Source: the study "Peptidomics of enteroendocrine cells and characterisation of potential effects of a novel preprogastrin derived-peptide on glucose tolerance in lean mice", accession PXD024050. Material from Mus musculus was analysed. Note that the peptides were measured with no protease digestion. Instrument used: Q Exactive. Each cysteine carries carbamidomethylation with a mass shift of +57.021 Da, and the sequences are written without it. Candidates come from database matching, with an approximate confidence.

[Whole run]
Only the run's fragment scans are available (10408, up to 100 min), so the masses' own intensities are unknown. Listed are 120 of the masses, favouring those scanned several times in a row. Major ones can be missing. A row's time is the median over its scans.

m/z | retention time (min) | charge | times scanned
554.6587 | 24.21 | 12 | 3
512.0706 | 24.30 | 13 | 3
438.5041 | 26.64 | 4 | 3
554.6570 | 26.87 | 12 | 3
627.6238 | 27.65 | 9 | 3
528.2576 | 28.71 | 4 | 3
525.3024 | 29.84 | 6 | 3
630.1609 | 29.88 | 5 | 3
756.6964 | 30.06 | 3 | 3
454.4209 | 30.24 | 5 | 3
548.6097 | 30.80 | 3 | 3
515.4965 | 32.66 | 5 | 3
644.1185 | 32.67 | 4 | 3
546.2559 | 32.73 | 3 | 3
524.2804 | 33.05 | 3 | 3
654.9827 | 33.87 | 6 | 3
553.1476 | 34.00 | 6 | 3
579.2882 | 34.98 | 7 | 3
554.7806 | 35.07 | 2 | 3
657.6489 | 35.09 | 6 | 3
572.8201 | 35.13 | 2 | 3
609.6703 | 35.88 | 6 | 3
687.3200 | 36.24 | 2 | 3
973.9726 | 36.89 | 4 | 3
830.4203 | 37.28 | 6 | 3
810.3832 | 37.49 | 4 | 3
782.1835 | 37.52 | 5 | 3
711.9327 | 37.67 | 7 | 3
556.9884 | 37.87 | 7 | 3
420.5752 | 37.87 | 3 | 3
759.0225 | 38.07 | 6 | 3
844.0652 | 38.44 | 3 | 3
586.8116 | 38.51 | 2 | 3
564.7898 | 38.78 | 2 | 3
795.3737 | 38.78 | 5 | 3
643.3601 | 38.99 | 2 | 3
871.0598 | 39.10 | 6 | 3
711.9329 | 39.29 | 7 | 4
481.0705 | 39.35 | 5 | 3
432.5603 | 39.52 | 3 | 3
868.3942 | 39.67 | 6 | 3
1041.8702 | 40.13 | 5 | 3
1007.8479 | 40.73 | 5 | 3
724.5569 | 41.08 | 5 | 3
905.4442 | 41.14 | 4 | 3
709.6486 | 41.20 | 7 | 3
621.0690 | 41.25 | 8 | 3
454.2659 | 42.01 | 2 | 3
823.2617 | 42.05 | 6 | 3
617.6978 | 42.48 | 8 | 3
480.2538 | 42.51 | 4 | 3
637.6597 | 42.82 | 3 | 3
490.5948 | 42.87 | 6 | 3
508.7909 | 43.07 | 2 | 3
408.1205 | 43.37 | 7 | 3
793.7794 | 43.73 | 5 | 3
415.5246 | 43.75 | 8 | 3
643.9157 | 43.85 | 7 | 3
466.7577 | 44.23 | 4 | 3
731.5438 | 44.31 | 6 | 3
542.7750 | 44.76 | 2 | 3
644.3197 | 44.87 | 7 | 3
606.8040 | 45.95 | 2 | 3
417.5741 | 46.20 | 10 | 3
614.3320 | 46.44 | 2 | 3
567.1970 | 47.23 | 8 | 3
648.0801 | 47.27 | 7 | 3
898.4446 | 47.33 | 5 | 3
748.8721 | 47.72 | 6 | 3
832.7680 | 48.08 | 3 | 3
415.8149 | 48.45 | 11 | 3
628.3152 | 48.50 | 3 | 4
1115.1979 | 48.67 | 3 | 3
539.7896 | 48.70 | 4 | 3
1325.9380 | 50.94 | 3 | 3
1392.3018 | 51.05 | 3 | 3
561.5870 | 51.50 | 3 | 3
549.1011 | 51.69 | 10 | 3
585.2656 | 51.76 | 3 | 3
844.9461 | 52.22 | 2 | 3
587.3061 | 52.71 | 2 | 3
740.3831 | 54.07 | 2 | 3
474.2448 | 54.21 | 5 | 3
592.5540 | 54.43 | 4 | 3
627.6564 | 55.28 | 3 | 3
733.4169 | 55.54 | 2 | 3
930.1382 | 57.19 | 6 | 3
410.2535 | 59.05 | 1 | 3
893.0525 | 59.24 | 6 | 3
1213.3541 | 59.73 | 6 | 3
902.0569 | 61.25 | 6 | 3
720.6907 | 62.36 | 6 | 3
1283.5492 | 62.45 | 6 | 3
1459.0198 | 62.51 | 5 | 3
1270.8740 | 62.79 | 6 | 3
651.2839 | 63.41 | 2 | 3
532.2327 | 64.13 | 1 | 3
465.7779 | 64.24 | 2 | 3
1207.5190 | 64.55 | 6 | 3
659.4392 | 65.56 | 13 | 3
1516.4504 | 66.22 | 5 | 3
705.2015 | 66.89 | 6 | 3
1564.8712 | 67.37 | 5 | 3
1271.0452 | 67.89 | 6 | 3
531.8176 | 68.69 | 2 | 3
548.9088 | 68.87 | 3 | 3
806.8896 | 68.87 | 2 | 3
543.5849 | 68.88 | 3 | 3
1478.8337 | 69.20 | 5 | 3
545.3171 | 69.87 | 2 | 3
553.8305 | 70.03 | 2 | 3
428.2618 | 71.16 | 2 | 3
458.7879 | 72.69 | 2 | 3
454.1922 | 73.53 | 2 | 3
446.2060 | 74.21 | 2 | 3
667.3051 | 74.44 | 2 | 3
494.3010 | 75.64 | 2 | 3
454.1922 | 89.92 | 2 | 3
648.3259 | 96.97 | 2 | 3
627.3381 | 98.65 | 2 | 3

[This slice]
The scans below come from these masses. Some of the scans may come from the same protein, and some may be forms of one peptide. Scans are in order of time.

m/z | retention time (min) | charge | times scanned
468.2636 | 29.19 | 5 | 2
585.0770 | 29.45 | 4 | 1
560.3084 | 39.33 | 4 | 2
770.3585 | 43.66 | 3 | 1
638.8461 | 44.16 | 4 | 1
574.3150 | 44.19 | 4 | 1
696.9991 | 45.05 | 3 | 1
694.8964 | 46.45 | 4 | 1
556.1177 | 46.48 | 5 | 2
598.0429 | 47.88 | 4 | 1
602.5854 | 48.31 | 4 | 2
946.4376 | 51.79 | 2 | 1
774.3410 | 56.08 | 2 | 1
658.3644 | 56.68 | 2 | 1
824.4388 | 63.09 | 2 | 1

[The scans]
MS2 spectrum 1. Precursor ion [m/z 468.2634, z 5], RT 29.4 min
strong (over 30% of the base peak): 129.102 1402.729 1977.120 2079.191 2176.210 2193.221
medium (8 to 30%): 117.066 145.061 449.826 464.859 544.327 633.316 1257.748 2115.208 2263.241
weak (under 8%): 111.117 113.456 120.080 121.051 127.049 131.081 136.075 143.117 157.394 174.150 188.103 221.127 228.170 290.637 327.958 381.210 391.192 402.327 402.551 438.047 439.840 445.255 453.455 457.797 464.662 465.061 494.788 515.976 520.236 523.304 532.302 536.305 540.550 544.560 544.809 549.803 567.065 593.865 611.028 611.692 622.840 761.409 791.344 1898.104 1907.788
Assigned peaks: 391.192 -> y3; 520.236 -> y4; 633.316 -> y5; 761.409 -> y6; 381.210 -> y6²⁺; 445.255 -> y7²⁺; 494.788 -> y8²⁺; 544.327 -> y9²⁺; 593.865 -> y10²⁺; 1257.748 -> y11; 611.028 -> y16³⁺; 2079.191 -> y18; 2193.221 -> y19; 145.061 -> b2; 2176.210 -> y19-NH3; 2263.241 -> y20-NH3; 127.049 -> b2-H2O; 117.066 -> a2; 464.662 -> precursor-H2O⁵⁺; 464.859 -> precursor-NH3⁵⁺; 228.170 -> int VK; 120.080 -> imm. F; 465.061 -> precursor-NH3⁵⁺ 13C
Sequences that fit: {"GSNTFSRTTKAVVVKKIETRD": "99%"}
From: Keratin, type II cytoskeletal 8 (Krt8, P11679) (or a close relative)

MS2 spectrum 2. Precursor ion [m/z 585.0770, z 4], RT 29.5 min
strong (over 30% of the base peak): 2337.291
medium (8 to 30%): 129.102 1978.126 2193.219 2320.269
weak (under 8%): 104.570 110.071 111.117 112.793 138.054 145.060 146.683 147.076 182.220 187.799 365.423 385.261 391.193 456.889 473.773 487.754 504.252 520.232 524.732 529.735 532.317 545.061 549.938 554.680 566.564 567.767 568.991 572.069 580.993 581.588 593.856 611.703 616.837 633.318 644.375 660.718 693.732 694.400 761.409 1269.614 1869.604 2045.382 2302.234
Same neutral mass as scan 1, in a different charge state and at about the same time. The peaks in common include scan 1's b2, y3, y4, y5, y6, y10²⁺ and y19.
Assigned peaks: 391.193 -> y3; 520.232 -> y4; 633.318 -> y5; 761.409 -> y6; 593.856 -> y10²⁺; 1978.126 -> y17; 693.732 -> y18³⁺; 2193.219 -> y19; 145.060 -> b2; 568.991 -> b16³⁺
Sequences that fit: {"GSNTFSRTTKAVVVKKIETRD": "90%"}
From: Keratin, type II cytoskeletal 8 (Krt8, P11679) (or a close relative)

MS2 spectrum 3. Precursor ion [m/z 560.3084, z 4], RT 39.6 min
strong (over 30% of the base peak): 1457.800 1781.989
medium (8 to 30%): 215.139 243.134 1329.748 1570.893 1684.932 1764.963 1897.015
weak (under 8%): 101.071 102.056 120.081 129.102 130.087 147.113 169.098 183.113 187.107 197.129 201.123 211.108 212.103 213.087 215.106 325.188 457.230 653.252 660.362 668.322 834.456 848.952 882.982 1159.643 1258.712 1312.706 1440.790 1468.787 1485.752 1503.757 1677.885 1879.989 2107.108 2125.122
Assigned peaks: 147.113 -> y1; 1159.643 -> y9; 1258.712 -> y10; 1329.748 -> y11; 1457.800 -> y12; 1570.893 -> y13; 1684.932 -> y14; 1781.989 -> y15; 1897.015 -> y16; 2125.122 -> y18; 243.134 -> b2; 457.230 -> b4; 668.322 -> b6; 129.102 -> y1-H2O; 130.087 -> y1-NH3; 1440.790 -> y12-NH3; 834.456 -> y14-NH3²⁺; 1764.963 -> y15-NH3; 882.982 -> y15-NH3²⁺; 1879.989 -> y16-NH3; 2107.108 -> y18-H2O; 215.139 -> a2; 212.103 -> int PN; 213.087 -> int DP; 325.188 -> int PNI; 101.071 -> imm. Q; 102.056 -> imm. E
Sequences that fit: {"LEVDPNIQAVRTQEKEQIK": "99%"}
From: Keratin, type II cytoskeletal 8 (Krt8, P11679) (or a close relative)

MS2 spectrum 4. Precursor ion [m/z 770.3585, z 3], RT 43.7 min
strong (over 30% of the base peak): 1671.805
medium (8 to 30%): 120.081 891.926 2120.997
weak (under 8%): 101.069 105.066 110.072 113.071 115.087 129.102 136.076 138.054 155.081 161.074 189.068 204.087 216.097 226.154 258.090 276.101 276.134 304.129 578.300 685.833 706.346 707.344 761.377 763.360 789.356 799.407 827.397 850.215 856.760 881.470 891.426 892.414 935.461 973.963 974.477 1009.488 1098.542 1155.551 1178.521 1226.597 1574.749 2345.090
Assigned peaks: 1098.542 -> y10; 578.300 -> y11²⁺; 1226.597 -> y12; 685.833 -> y14²⁺; 1574.749 -> y16; 1671.805 -> y17; 973.963 -> y19²⁺; 2120.997 -> y21; 189.068 -> b2; 276.101 -> b3; 129.102 -> y1-H2O; 827.397 -> y17-H2O²⁺; 891.426 -> y18-H2O²⁺; 891.926 -> y18-NH3²⁺; 258.090 -> b3-H2O; 161.074 -> a2; 155.081 -> int PG; 216.097 -> int NT; 276.134 -> int FQ; 101.069 -> imm. Q; 120.081 -> imm. F
Sequences that fit: {"GMSSFQPGFGSAGGSNTFSRTTK": "90%"}
From: Keratin, type II cytoskeletal 8 (Krt8, P11679) (or a close relative)

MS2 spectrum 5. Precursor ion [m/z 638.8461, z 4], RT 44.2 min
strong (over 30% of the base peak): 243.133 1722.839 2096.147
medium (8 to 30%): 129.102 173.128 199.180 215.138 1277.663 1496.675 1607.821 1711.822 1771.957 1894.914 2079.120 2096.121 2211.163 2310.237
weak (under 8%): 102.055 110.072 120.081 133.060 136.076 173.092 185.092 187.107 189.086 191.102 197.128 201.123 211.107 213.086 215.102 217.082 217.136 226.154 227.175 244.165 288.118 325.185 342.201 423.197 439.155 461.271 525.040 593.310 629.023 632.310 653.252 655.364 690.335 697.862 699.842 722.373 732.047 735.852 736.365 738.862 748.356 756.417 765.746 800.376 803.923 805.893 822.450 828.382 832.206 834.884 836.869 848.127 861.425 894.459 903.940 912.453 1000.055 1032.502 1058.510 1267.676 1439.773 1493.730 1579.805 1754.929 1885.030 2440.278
Relative to scan 3, this peptide measures about 314.15 Da heavier. Recurring here: that scan's b2. Shifted by that mass: scan 3's y1 to 461.271 (y4 here), y12 to 1771.957 (y15 here), y13 to 1885.030 (y16 here), y15 to 2096.147 (y18 here), y16 to 2211.163 (y19 here).
Assigned peaks: 133.060 -> y1; 461.271 -> y4; 822.450 -> y14²⁺; 1771.957 -> y15; 1885.030 -> y16; 629.023 -> y16³⁺; 1000.055 -> y17²⁺; 2096.147 -> y18; 2211.163 -> y19; 2310.237 -> y20; 243.133 -> b2; 342.201 -> b3; 1754.929 -> y15-NH3; 2079.120 -> y18-NH3; 215.138 -> a2; 173.128 -> int SL-CO; 185.092 -> int DP-CO; 187.107 -> int VD-CO; 201.123 -> int SL; 213.086 -> int DP; 215.102 -> int VD; 325.185 -> int PNI; 102.055 -> imm. E
Sequences that fit: {"LEVDPNIQAVRTQEKEQIKSLN": "90%"}
From: Keratin, type II cytoskeletal 8 (Krt8, P11679) (or a close relative)

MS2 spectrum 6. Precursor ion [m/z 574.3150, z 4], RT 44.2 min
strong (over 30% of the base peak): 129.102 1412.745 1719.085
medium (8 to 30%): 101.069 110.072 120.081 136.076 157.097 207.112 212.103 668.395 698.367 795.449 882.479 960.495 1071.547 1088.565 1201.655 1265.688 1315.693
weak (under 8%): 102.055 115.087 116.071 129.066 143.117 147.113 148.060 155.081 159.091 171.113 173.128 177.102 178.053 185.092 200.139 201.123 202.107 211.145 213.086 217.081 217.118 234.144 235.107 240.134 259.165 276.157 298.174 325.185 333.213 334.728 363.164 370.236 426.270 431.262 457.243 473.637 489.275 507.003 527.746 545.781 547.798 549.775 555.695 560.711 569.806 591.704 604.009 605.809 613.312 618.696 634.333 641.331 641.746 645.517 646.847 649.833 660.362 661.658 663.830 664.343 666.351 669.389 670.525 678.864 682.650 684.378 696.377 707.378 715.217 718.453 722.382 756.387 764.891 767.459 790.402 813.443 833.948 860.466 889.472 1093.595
Assigned peaks: 148.060 -> y1; 276.157 -> y2; 790.402 -> y6; 889.472 -> y7; 960.495 -> y8; 1088.565 -> y9; 1201.655 -> y10; 1315.693 -> y11; 1412.745 -> y12; 666.351 -> y17³⁺; 185.092 -> b2; 298.174 -> b3; 426.270 -> b4; 668.395 -> b6; 767.459 -> b7; 882.479 -> b8; 1093.595 -> b10; 1071.547 -> y9-NH3; 649.833 -> y11-NH3²⁺; 698.367 -> y12-NH3²⁺; 157.097 -> a2; 569.806 -> precursor-H2O⁴⁺; 143.117 -> int AV-CO; 171.113 -> int AV; 211.145 -> int PL; 212.103 -> int PN; 213.086 -> int DP; 325.185 -> int PNI; 101.069 -> imm. Q; 102.055 -> imm. E
Sequences that fit: {"SPLKLEVDPNIQAVRTQEKE": "99%"}
From: Keratin, type II cytoskeletal 8 (Krt8, P11679) (or a close relative)

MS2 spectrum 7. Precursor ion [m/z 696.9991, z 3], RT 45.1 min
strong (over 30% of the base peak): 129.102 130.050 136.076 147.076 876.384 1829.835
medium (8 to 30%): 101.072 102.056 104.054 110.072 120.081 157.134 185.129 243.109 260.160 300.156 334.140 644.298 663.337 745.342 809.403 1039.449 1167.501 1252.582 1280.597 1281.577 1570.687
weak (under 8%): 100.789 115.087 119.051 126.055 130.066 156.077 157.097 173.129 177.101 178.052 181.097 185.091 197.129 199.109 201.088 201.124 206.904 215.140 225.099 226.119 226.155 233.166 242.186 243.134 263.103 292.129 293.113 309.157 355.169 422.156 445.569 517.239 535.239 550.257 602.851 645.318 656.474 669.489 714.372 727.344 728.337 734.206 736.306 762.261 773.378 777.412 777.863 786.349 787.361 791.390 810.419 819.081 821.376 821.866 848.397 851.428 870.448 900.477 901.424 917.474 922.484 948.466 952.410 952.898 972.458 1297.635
Assigned peaks: 147.076 -> y1; 260.160 -> y2; 809.403 -> y6; 922.484 -> y7; 644.298 -> b6; 745.342 -> b7; 876.384 -> b8; 1039.449 -> b9; 1167.501 -> b10; 1280.597 -> b11; 1829.835 -> b15; 130.050 -> y1-NH3; 243.134 -> y2-NH3; 791.390 -> y6-H2O; 777.863 -> b13-NH3²⁺; 848.397 -> a8; 201.088 -> int AE; 242.186 -> int IK; 292.129 -> int YQ; 293.113 -> int YE; 422.156 -> int YEE; 535.239 -> int YEEL; 101.072 -> imm. Q; 102.056 -> imm. E; 104.054 -> imm. M; 136.076 -> imm. Y
Sequences that fit: {"SRAEAETMYQIKYEELQ": "99%"}
From: Keratin, type II cytoskeletal 8 (Krt8, P11679) (or a close relative)

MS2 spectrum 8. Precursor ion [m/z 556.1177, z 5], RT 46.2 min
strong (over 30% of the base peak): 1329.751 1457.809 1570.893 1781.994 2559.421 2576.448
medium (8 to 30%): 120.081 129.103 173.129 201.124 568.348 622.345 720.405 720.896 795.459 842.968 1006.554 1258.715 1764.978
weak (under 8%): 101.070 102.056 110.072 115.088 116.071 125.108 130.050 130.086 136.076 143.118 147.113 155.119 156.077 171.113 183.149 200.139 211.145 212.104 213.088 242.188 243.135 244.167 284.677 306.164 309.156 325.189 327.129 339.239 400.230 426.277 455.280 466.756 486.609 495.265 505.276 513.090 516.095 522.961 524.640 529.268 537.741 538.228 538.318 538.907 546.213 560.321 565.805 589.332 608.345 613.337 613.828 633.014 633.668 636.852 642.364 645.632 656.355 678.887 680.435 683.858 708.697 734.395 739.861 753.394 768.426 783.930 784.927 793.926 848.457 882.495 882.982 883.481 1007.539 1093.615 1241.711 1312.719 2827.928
Compared with scan 3, this peptide measures about 538.35 Da heavier. Recurring here: scan 3's y1, y10, y11, y12, y13 and y15.
Assigned peaks: 147.113 -> y1; 1258.715 -> y10; 1329.751 -> y11; 1457.809 -> y12; 486.609 -> y12³⁺; 1570.893 -> y13; 842.968 -> y14²⁺; 1781.994 -> y15; 633.014 -> y16³⁺; 2576.448 -> y22; 516.095 -> y22⁵⁺; 201.124 -> b2; 129.103 -> y1-H2O; 130.086 -> y1-NH3; 242.188 -> y2-H2O; 1312.719 -> y11-NH3; 720.405 -> y12-H2O²⁺; 720.896 -> y12-NH3²⁺; 1764.978 -> y15-NH3; 882.495 -> y15-H2O²⁺; 882.982 -> y15-NH3²⁺; 2559.421 -> y22-NH3; 173.129 -> a2; 143.118 -> int AV-CO; 171.113 -> int AV; 183.149 -> int PL-CO; 211.145 -> int PL; 212.104 -> int PN; 213.088 -> int DP; 243.135 -> int LE; 325.189 -> int PNI; 327.129 -> int DPN; 339.239 -> int PLK; 680.435 -> int PLKLEV; 101.070 -> imm. Q; 102.056 -> imm. E
Sequences that fit: {"LSPLKLEVDPNIQAVRTQEKEQIK": "90%"}
From: Keratin, type II cytoskeletal 8 (Krt8, P11679) (or a close relative)

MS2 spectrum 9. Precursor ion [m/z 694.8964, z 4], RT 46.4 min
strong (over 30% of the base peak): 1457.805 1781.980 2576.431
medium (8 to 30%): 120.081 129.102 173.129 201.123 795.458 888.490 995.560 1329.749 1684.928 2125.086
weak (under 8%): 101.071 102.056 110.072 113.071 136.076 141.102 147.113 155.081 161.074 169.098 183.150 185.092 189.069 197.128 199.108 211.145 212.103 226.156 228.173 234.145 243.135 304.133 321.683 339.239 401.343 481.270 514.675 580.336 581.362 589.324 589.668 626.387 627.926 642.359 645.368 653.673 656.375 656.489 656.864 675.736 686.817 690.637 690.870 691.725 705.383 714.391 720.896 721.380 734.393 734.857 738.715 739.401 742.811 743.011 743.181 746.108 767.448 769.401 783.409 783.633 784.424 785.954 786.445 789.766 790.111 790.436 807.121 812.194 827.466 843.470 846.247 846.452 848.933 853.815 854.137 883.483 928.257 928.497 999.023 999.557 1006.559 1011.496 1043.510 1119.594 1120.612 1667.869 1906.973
The same neutral mass as scan 8, at another charge and at about the same time. Recurring here: that scan's b2, y1, y11, y12, y15 and y22.
Assigned peaks: 147.113 -> y1; 1329.749 -> y11; 1457.805 -> y12; 785.954 -> y13²⁺; 1684.928 -> y14; 1781.980 -> y15; 2125.086 -> y18; 1119.594 -> y19²⁺; 2576.431 -> y22; 888.490 -> y23³⁺; 201.123 -> b2; 995.560 -> b9; 129.102 -> y1-H2O; 656.375 -> y11-H2O²⁺; 656.864 -> y11-NH3²⁺; 720.896 -> y12-NH3²⁺; 173.129 -> a2; 690.637 -> precursor-NH3⁴⁺; 183.150 -> int PL-CO; 185.092 -> int SP; 211.145 -> int PL; 212.103 -> int PN; 243.135 -> int LE; 339.239 -> int PLK; 581.362 -> int PLKLE; 101.071 -> imm. Q; 102.056 -> imm. E
Sequences that fit: {"LSPLKLEVDPNIQAVRTQEKEQIK": "90%"}
From: Keratin, type II cytoskeletal 8 (Krt8, P11679) (or a close relative)

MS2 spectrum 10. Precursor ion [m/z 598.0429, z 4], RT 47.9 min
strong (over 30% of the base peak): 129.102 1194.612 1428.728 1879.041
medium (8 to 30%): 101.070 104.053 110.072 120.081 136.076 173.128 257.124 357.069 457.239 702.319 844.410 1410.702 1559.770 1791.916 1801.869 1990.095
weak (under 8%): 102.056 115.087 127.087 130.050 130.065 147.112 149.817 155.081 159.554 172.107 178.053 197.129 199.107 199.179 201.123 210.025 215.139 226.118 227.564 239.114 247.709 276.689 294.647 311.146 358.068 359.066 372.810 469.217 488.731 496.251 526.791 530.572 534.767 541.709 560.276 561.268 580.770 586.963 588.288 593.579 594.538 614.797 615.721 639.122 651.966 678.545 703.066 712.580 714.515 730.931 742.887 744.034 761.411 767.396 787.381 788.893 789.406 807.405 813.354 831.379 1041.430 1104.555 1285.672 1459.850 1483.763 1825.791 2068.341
Assigned peaks: 257.124 -> y2; 457.239 -> y4; 294.647 -> y5²⁺; 702.319 -> y6; 1428.728 -> b13; 1559.770 -> b14; 844.410 -> b15²⁺; 1801.869 -> b16; 102.056 -> y1-H2O; 239.114 -> y2-H2O; 813.354 -> y7-NH3; 101.070 -> imm. Q; 104.053 -> imm. M; 110.072 -> imm. H
Sequences that fit: {"KLLEGEESRLESGMQNMSIHT": "90%"}
From: Keratin, type II cytoskeletal 8 (Krt8, P11679) (or a close relative)

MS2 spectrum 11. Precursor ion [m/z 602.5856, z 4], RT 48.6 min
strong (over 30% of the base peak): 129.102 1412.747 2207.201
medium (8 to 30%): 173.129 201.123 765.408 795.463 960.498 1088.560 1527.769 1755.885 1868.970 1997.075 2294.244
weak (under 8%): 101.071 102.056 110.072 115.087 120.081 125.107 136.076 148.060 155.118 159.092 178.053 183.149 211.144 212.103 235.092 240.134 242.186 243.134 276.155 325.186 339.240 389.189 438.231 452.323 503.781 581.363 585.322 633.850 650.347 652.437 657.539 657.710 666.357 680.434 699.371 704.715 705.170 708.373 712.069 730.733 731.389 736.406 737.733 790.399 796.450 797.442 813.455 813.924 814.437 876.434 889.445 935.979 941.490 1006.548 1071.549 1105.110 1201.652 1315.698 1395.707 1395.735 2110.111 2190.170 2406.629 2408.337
Compared with scan 6, the neutral mass is about 113.08 Da heavier. Shared peaks include that scan's y2, y6, y8, y9, y10, y11, y12 and y17³⁺.
Assigned peaks: 148.060 -> y1; 276.155 -> y2; 790.399 -> y6; 960.498 -> y8; 1088.560 -> y9; 1201.652 -> y10; 1315.698 -> y11; 1412.747 -> y12; 1527.769 -> y13; 813.924 -> y14²⁺; 1755.885 -> y15; 1868.970 -> y16; 1997.075 -> y17; 666.357 -> y17³⁺; 2207.201 -> y19; 736.406 -> y19³⁺; 2294.244 -> y20; 765.408 -> y20³⁺; 201.123 -> b2; 652.437 -> b6; 1071.549 -> y9-NH3; 1395.735 -> y12-NH3; 2190.170 -> y19-NH3; 173.129 -> a2; 183.149 -> int PL-CO; 211.144 -> int PL; 212.103 -> int PN; 242.186 -> int LK; 243.134 -> int LE; 325.186 -> int PNI; 339.240 -> int PLK; 452.323 -> int PLKL; 581.363 -> int PLKLE; 680.434 -> int PLKLEV; 101.071 -> imm. Q; 102.056 -> imm. E
Sequences that fit: {"LSPLKLEVDPNIQAVRTQEKE": "99%"}
From: Keratin, type II cytoskeletal 8 (Krt8, P11679) (or a close relative)

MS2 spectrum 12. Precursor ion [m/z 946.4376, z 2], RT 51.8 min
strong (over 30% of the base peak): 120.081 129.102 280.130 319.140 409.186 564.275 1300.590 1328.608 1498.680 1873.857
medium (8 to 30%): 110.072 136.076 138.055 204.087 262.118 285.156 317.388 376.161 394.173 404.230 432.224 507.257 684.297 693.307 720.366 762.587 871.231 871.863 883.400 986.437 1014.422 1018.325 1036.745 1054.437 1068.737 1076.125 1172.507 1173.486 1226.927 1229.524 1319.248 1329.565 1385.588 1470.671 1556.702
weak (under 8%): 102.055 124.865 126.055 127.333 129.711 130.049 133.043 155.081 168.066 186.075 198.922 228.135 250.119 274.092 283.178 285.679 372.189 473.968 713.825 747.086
Assigned peaks: 280.130 -> y3; 394.173 -> y5; 507.257 -> y6; 564.275 -> y7; 720.366 -> y9; 883.400 -> b9; 1014.422 -> b10; 1172.507 -> b12; 1229.524 -> b13; 1328.608 -> b14; 1385.588 -> b15; 693.307 -> b15²⁺; 1498.680 -> b16; 262.118 -> y3-H2O; 319.140 -> y4-H2O; 1054.437 -> b11-NH3; 684.297 -> b15-H2O²⁺; 986.437 -> a10; 1300.590 -> a14; 228.135 -> int GLG; 285.156 -> int GLGG; 120.081 -> imm. F
Sequences that fit: {"SSSSSFRGSMGTGVGLGGFGG": "90%"}
From: Keratin, type II cytoskeletal 8 (Krt8, P11679) (or a close relative)

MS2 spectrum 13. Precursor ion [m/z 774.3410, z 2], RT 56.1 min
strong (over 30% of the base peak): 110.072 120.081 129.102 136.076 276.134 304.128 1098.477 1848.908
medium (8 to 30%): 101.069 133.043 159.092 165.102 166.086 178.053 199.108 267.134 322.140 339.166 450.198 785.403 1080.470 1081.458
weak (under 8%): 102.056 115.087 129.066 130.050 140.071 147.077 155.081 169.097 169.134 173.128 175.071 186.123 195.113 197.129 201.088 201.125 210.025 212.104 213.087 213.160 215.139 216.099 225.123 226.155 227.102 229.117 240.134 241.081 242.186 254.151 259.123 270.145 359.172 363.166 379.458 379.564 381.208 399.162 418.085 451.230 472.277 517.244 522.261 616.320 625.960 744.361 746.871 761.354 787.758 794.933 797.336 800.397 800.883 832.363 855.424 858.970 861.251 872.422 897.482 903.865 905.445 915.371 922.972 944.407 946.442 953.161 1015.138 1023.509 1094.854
Assigned peaks: 166.086 -> y1; 267.134 -> y2; 797.336 -> y9; 944.407 -> y10; 1098.477 -> y12; 175.071 -> b2; 322.140 -> b3; 450.198 -> b4; 1080.470 -> b12; 363.166 -> y3-H2O; 1081.458 -> y12-NH3; 304.128 -> b3-H2O; 147.077 -> a2; 216.099 -> int GSA; 359.172 -> int PGFG; 101.069 -> imm. Q; 120.081 -> imm. F
Sequences that fit: {"SSFQPGFGSAGGSNTF": "99%"}
From: Keratin, type II cytoskeletal 8 (Krt8, P11679) (or a close relative)

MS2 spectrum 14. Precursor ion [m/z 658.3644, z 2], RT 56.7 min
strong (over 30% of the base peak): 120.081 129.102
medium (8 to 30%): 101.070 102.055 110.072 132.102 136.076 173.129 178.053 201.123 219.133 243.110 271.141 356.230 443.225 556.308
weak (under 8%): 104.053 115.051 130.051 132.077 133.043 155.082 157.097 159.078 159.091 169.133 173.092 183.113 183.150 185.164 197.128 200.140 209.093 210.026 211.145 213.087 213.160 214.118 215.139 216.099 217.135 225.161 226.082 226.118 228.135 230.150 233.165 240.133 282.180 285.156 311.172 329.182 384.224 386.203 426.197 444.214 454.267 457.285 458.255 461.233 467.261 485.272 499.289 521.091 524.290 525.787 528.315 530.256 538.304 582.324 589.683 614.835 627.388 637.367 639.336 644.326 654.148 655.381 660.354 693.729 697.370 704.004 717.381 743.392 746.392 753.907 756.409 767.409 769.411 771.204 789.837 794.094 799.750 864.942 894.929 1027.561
Assigned peaks: 132.102 -> y1; 219.133 -> y2; 461.233 -> y4; 157.097 -> b2; 214.118 -> b3; 271.141 -> b4; 384.224 -> b5; 485.272 -> b6; 556.308 -> b7; 655.381 -> b8; 201.123 -> y2-H2O; 329.182 -> y3-H2O; 443.225 -> y4-H2O; 444.214 -> y4-NH3; 644.326 -> y6-NH3; 743.392 -> y7-NH3; 467.261 -> b6-H2O; 538.304 -> b7-H2O; 637.367 -> b8-H2O; 129.102 -> a2; 356.230 -> a5; 528.315 -> a7; 228.135 -> int GGI; 101.070 -> imm. Q
Sequences that fit: {"GVGGITAVTVNQSL": "99%"}
From: Keratin, type II cytoskeletal 8 (Krt8, P11679) (or a close relative)

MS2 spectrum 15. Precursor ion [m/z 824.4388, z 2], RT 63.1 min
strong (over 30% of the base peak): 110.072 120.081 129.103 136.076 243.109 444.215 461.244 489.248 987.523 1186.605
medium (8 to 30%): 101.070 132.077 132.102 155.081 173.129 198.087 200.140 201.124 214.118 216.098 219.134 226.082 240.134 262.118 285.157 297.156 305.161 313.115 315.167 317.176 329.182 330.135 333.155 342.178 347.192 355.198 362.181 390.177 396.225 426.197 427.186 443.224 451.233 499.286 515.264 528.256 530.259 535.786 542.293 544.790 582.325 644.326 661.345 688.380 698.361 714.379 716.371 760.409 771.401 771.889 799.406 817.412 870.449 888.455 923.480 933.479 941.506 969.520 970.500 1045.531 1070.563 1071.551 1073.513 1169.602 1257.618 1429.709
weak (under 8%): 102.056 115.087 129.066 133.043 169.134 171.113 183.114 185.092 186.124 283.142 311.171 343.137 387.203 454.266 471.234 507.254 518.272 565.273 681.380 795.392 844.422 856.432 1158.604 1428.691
Against scan 14, this peptide measures about 332.15 Da heavier. Shared peaks include scan 14's y1 and y2. Shifted by that mass: that scan's b2 to 489.248 (b6 here), b5 to 716.371 (b9 here), b6 to 817.412 (b10 here), b7 to 888.455 (b11 here), b8 to 987.523 (b12 here).
Assigned peaks: 132.102 -> y1; 219.134 -> y2; 347.192 -> y3; 661.345 -> y6; 262.118 -> b3; 333.155 -> b4; 390.177 -> b5; 489.248 -> b6; 716.371 -> b9; 817.412 -> b10; 888.455 -> b11; 987.523 -> b12; 201.124 -> y2-H2O; 329.182 -> y3-H2O; 443.224 -> y4-H2O; 542.293 -> y5-H2O; 644.326 -> y6-NH3; 471.234 -> b6-H2O; 528.256 -> b7-H2O; 698.361 -> b9-H2O; 799.406 -> b10-H2O; 870.449 -> b11-H2O; 969.520 -> b12-H2O; 1070.563 -> b13-H2O; 305.161 -> a4; 362.181 -> a5; 688.380 -> a9; 214.118 -> int GVG; 243.109 -> int GGAG; 285.157 -> int GAGV; 297.156 -> int TVN-H2O; 315.167 -> int TVN; 342.178 -> int VNQ; 101.070 -> imm. Q; 120.081 -> imm. F
Sequences that fit: {"FGGAGVGGITAVTVNQSL": "99%"}
From: Keratin, type II cytoskeletal 8 (Krt8, P11679) (or a close relative)

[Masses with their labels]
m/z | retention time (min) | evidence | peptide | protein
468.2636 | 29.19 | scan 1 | GSNTFSRTTKAVVVKKIETRD | Krt8 (or a close relative)
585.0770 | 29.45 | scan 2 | GSNTFSRTTKAVVVKKIETRD | Krt8 (or a close relative)
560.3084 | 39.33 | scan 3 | LEVDPNIQAVRTQEKEQIK | Krt8 (or a close relative)
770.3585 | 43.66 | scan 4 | GMSSFQPGFGSAGGSNTFSRTTK | Krt8 (or a close relative)
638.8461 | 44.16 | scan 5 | LEVDPNIQAVRTQEKEQIKSLN | Krt8 (or a close relative)
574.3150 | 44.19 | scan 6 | SPLKLEVDPNIQAVRTQEKE | Krt8 (or a close relative)
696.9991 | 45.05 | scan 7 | SRAEAETMYQIKYEELQ | Krt8 (or a close relative)
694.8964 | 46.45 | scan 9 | LSPLKLEVDPNIQAVRTQEKEQIK | Krt8 (or a close relative)
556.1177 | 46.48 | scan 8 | LSPLKLEVDPNIQAVRTQEKEQIK | Krt8 (or a close relative)
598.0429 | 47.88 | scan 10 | KLLEGEESRLESGMQNMSIHT | Krt8 (or a close relative)
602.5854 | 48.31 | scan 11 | LSPLKLEVDPNIQAVRTQEKE | Krt8 (or a close relative)
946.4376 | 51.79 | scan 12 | SSSSSFRGSMGTGVGLGGFGG | Krt8 (or a close relative)
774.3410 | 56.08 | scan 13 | SSFQPGFGSAGGSNTF | Krt8 (or a close relative)
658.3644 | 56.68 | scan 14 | GVGGITAVTVNQSL | Krt8 (or a close relative)
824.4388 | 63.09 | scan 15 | FGGAGVGGITAVTVNQSL | Krt8 (or a close relative)

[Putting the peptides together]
- Scans 1, 2, 3, 4, 5, 6, 7, 8, 9, 10, 11, 12, 13, 14 and 15: 13 peptides of Keratin, type II cytoskeletal 8 (Krt8, P11679). These scans cover residues 43-105, 280-296, 399-419 and 444-477 of its 490 residues.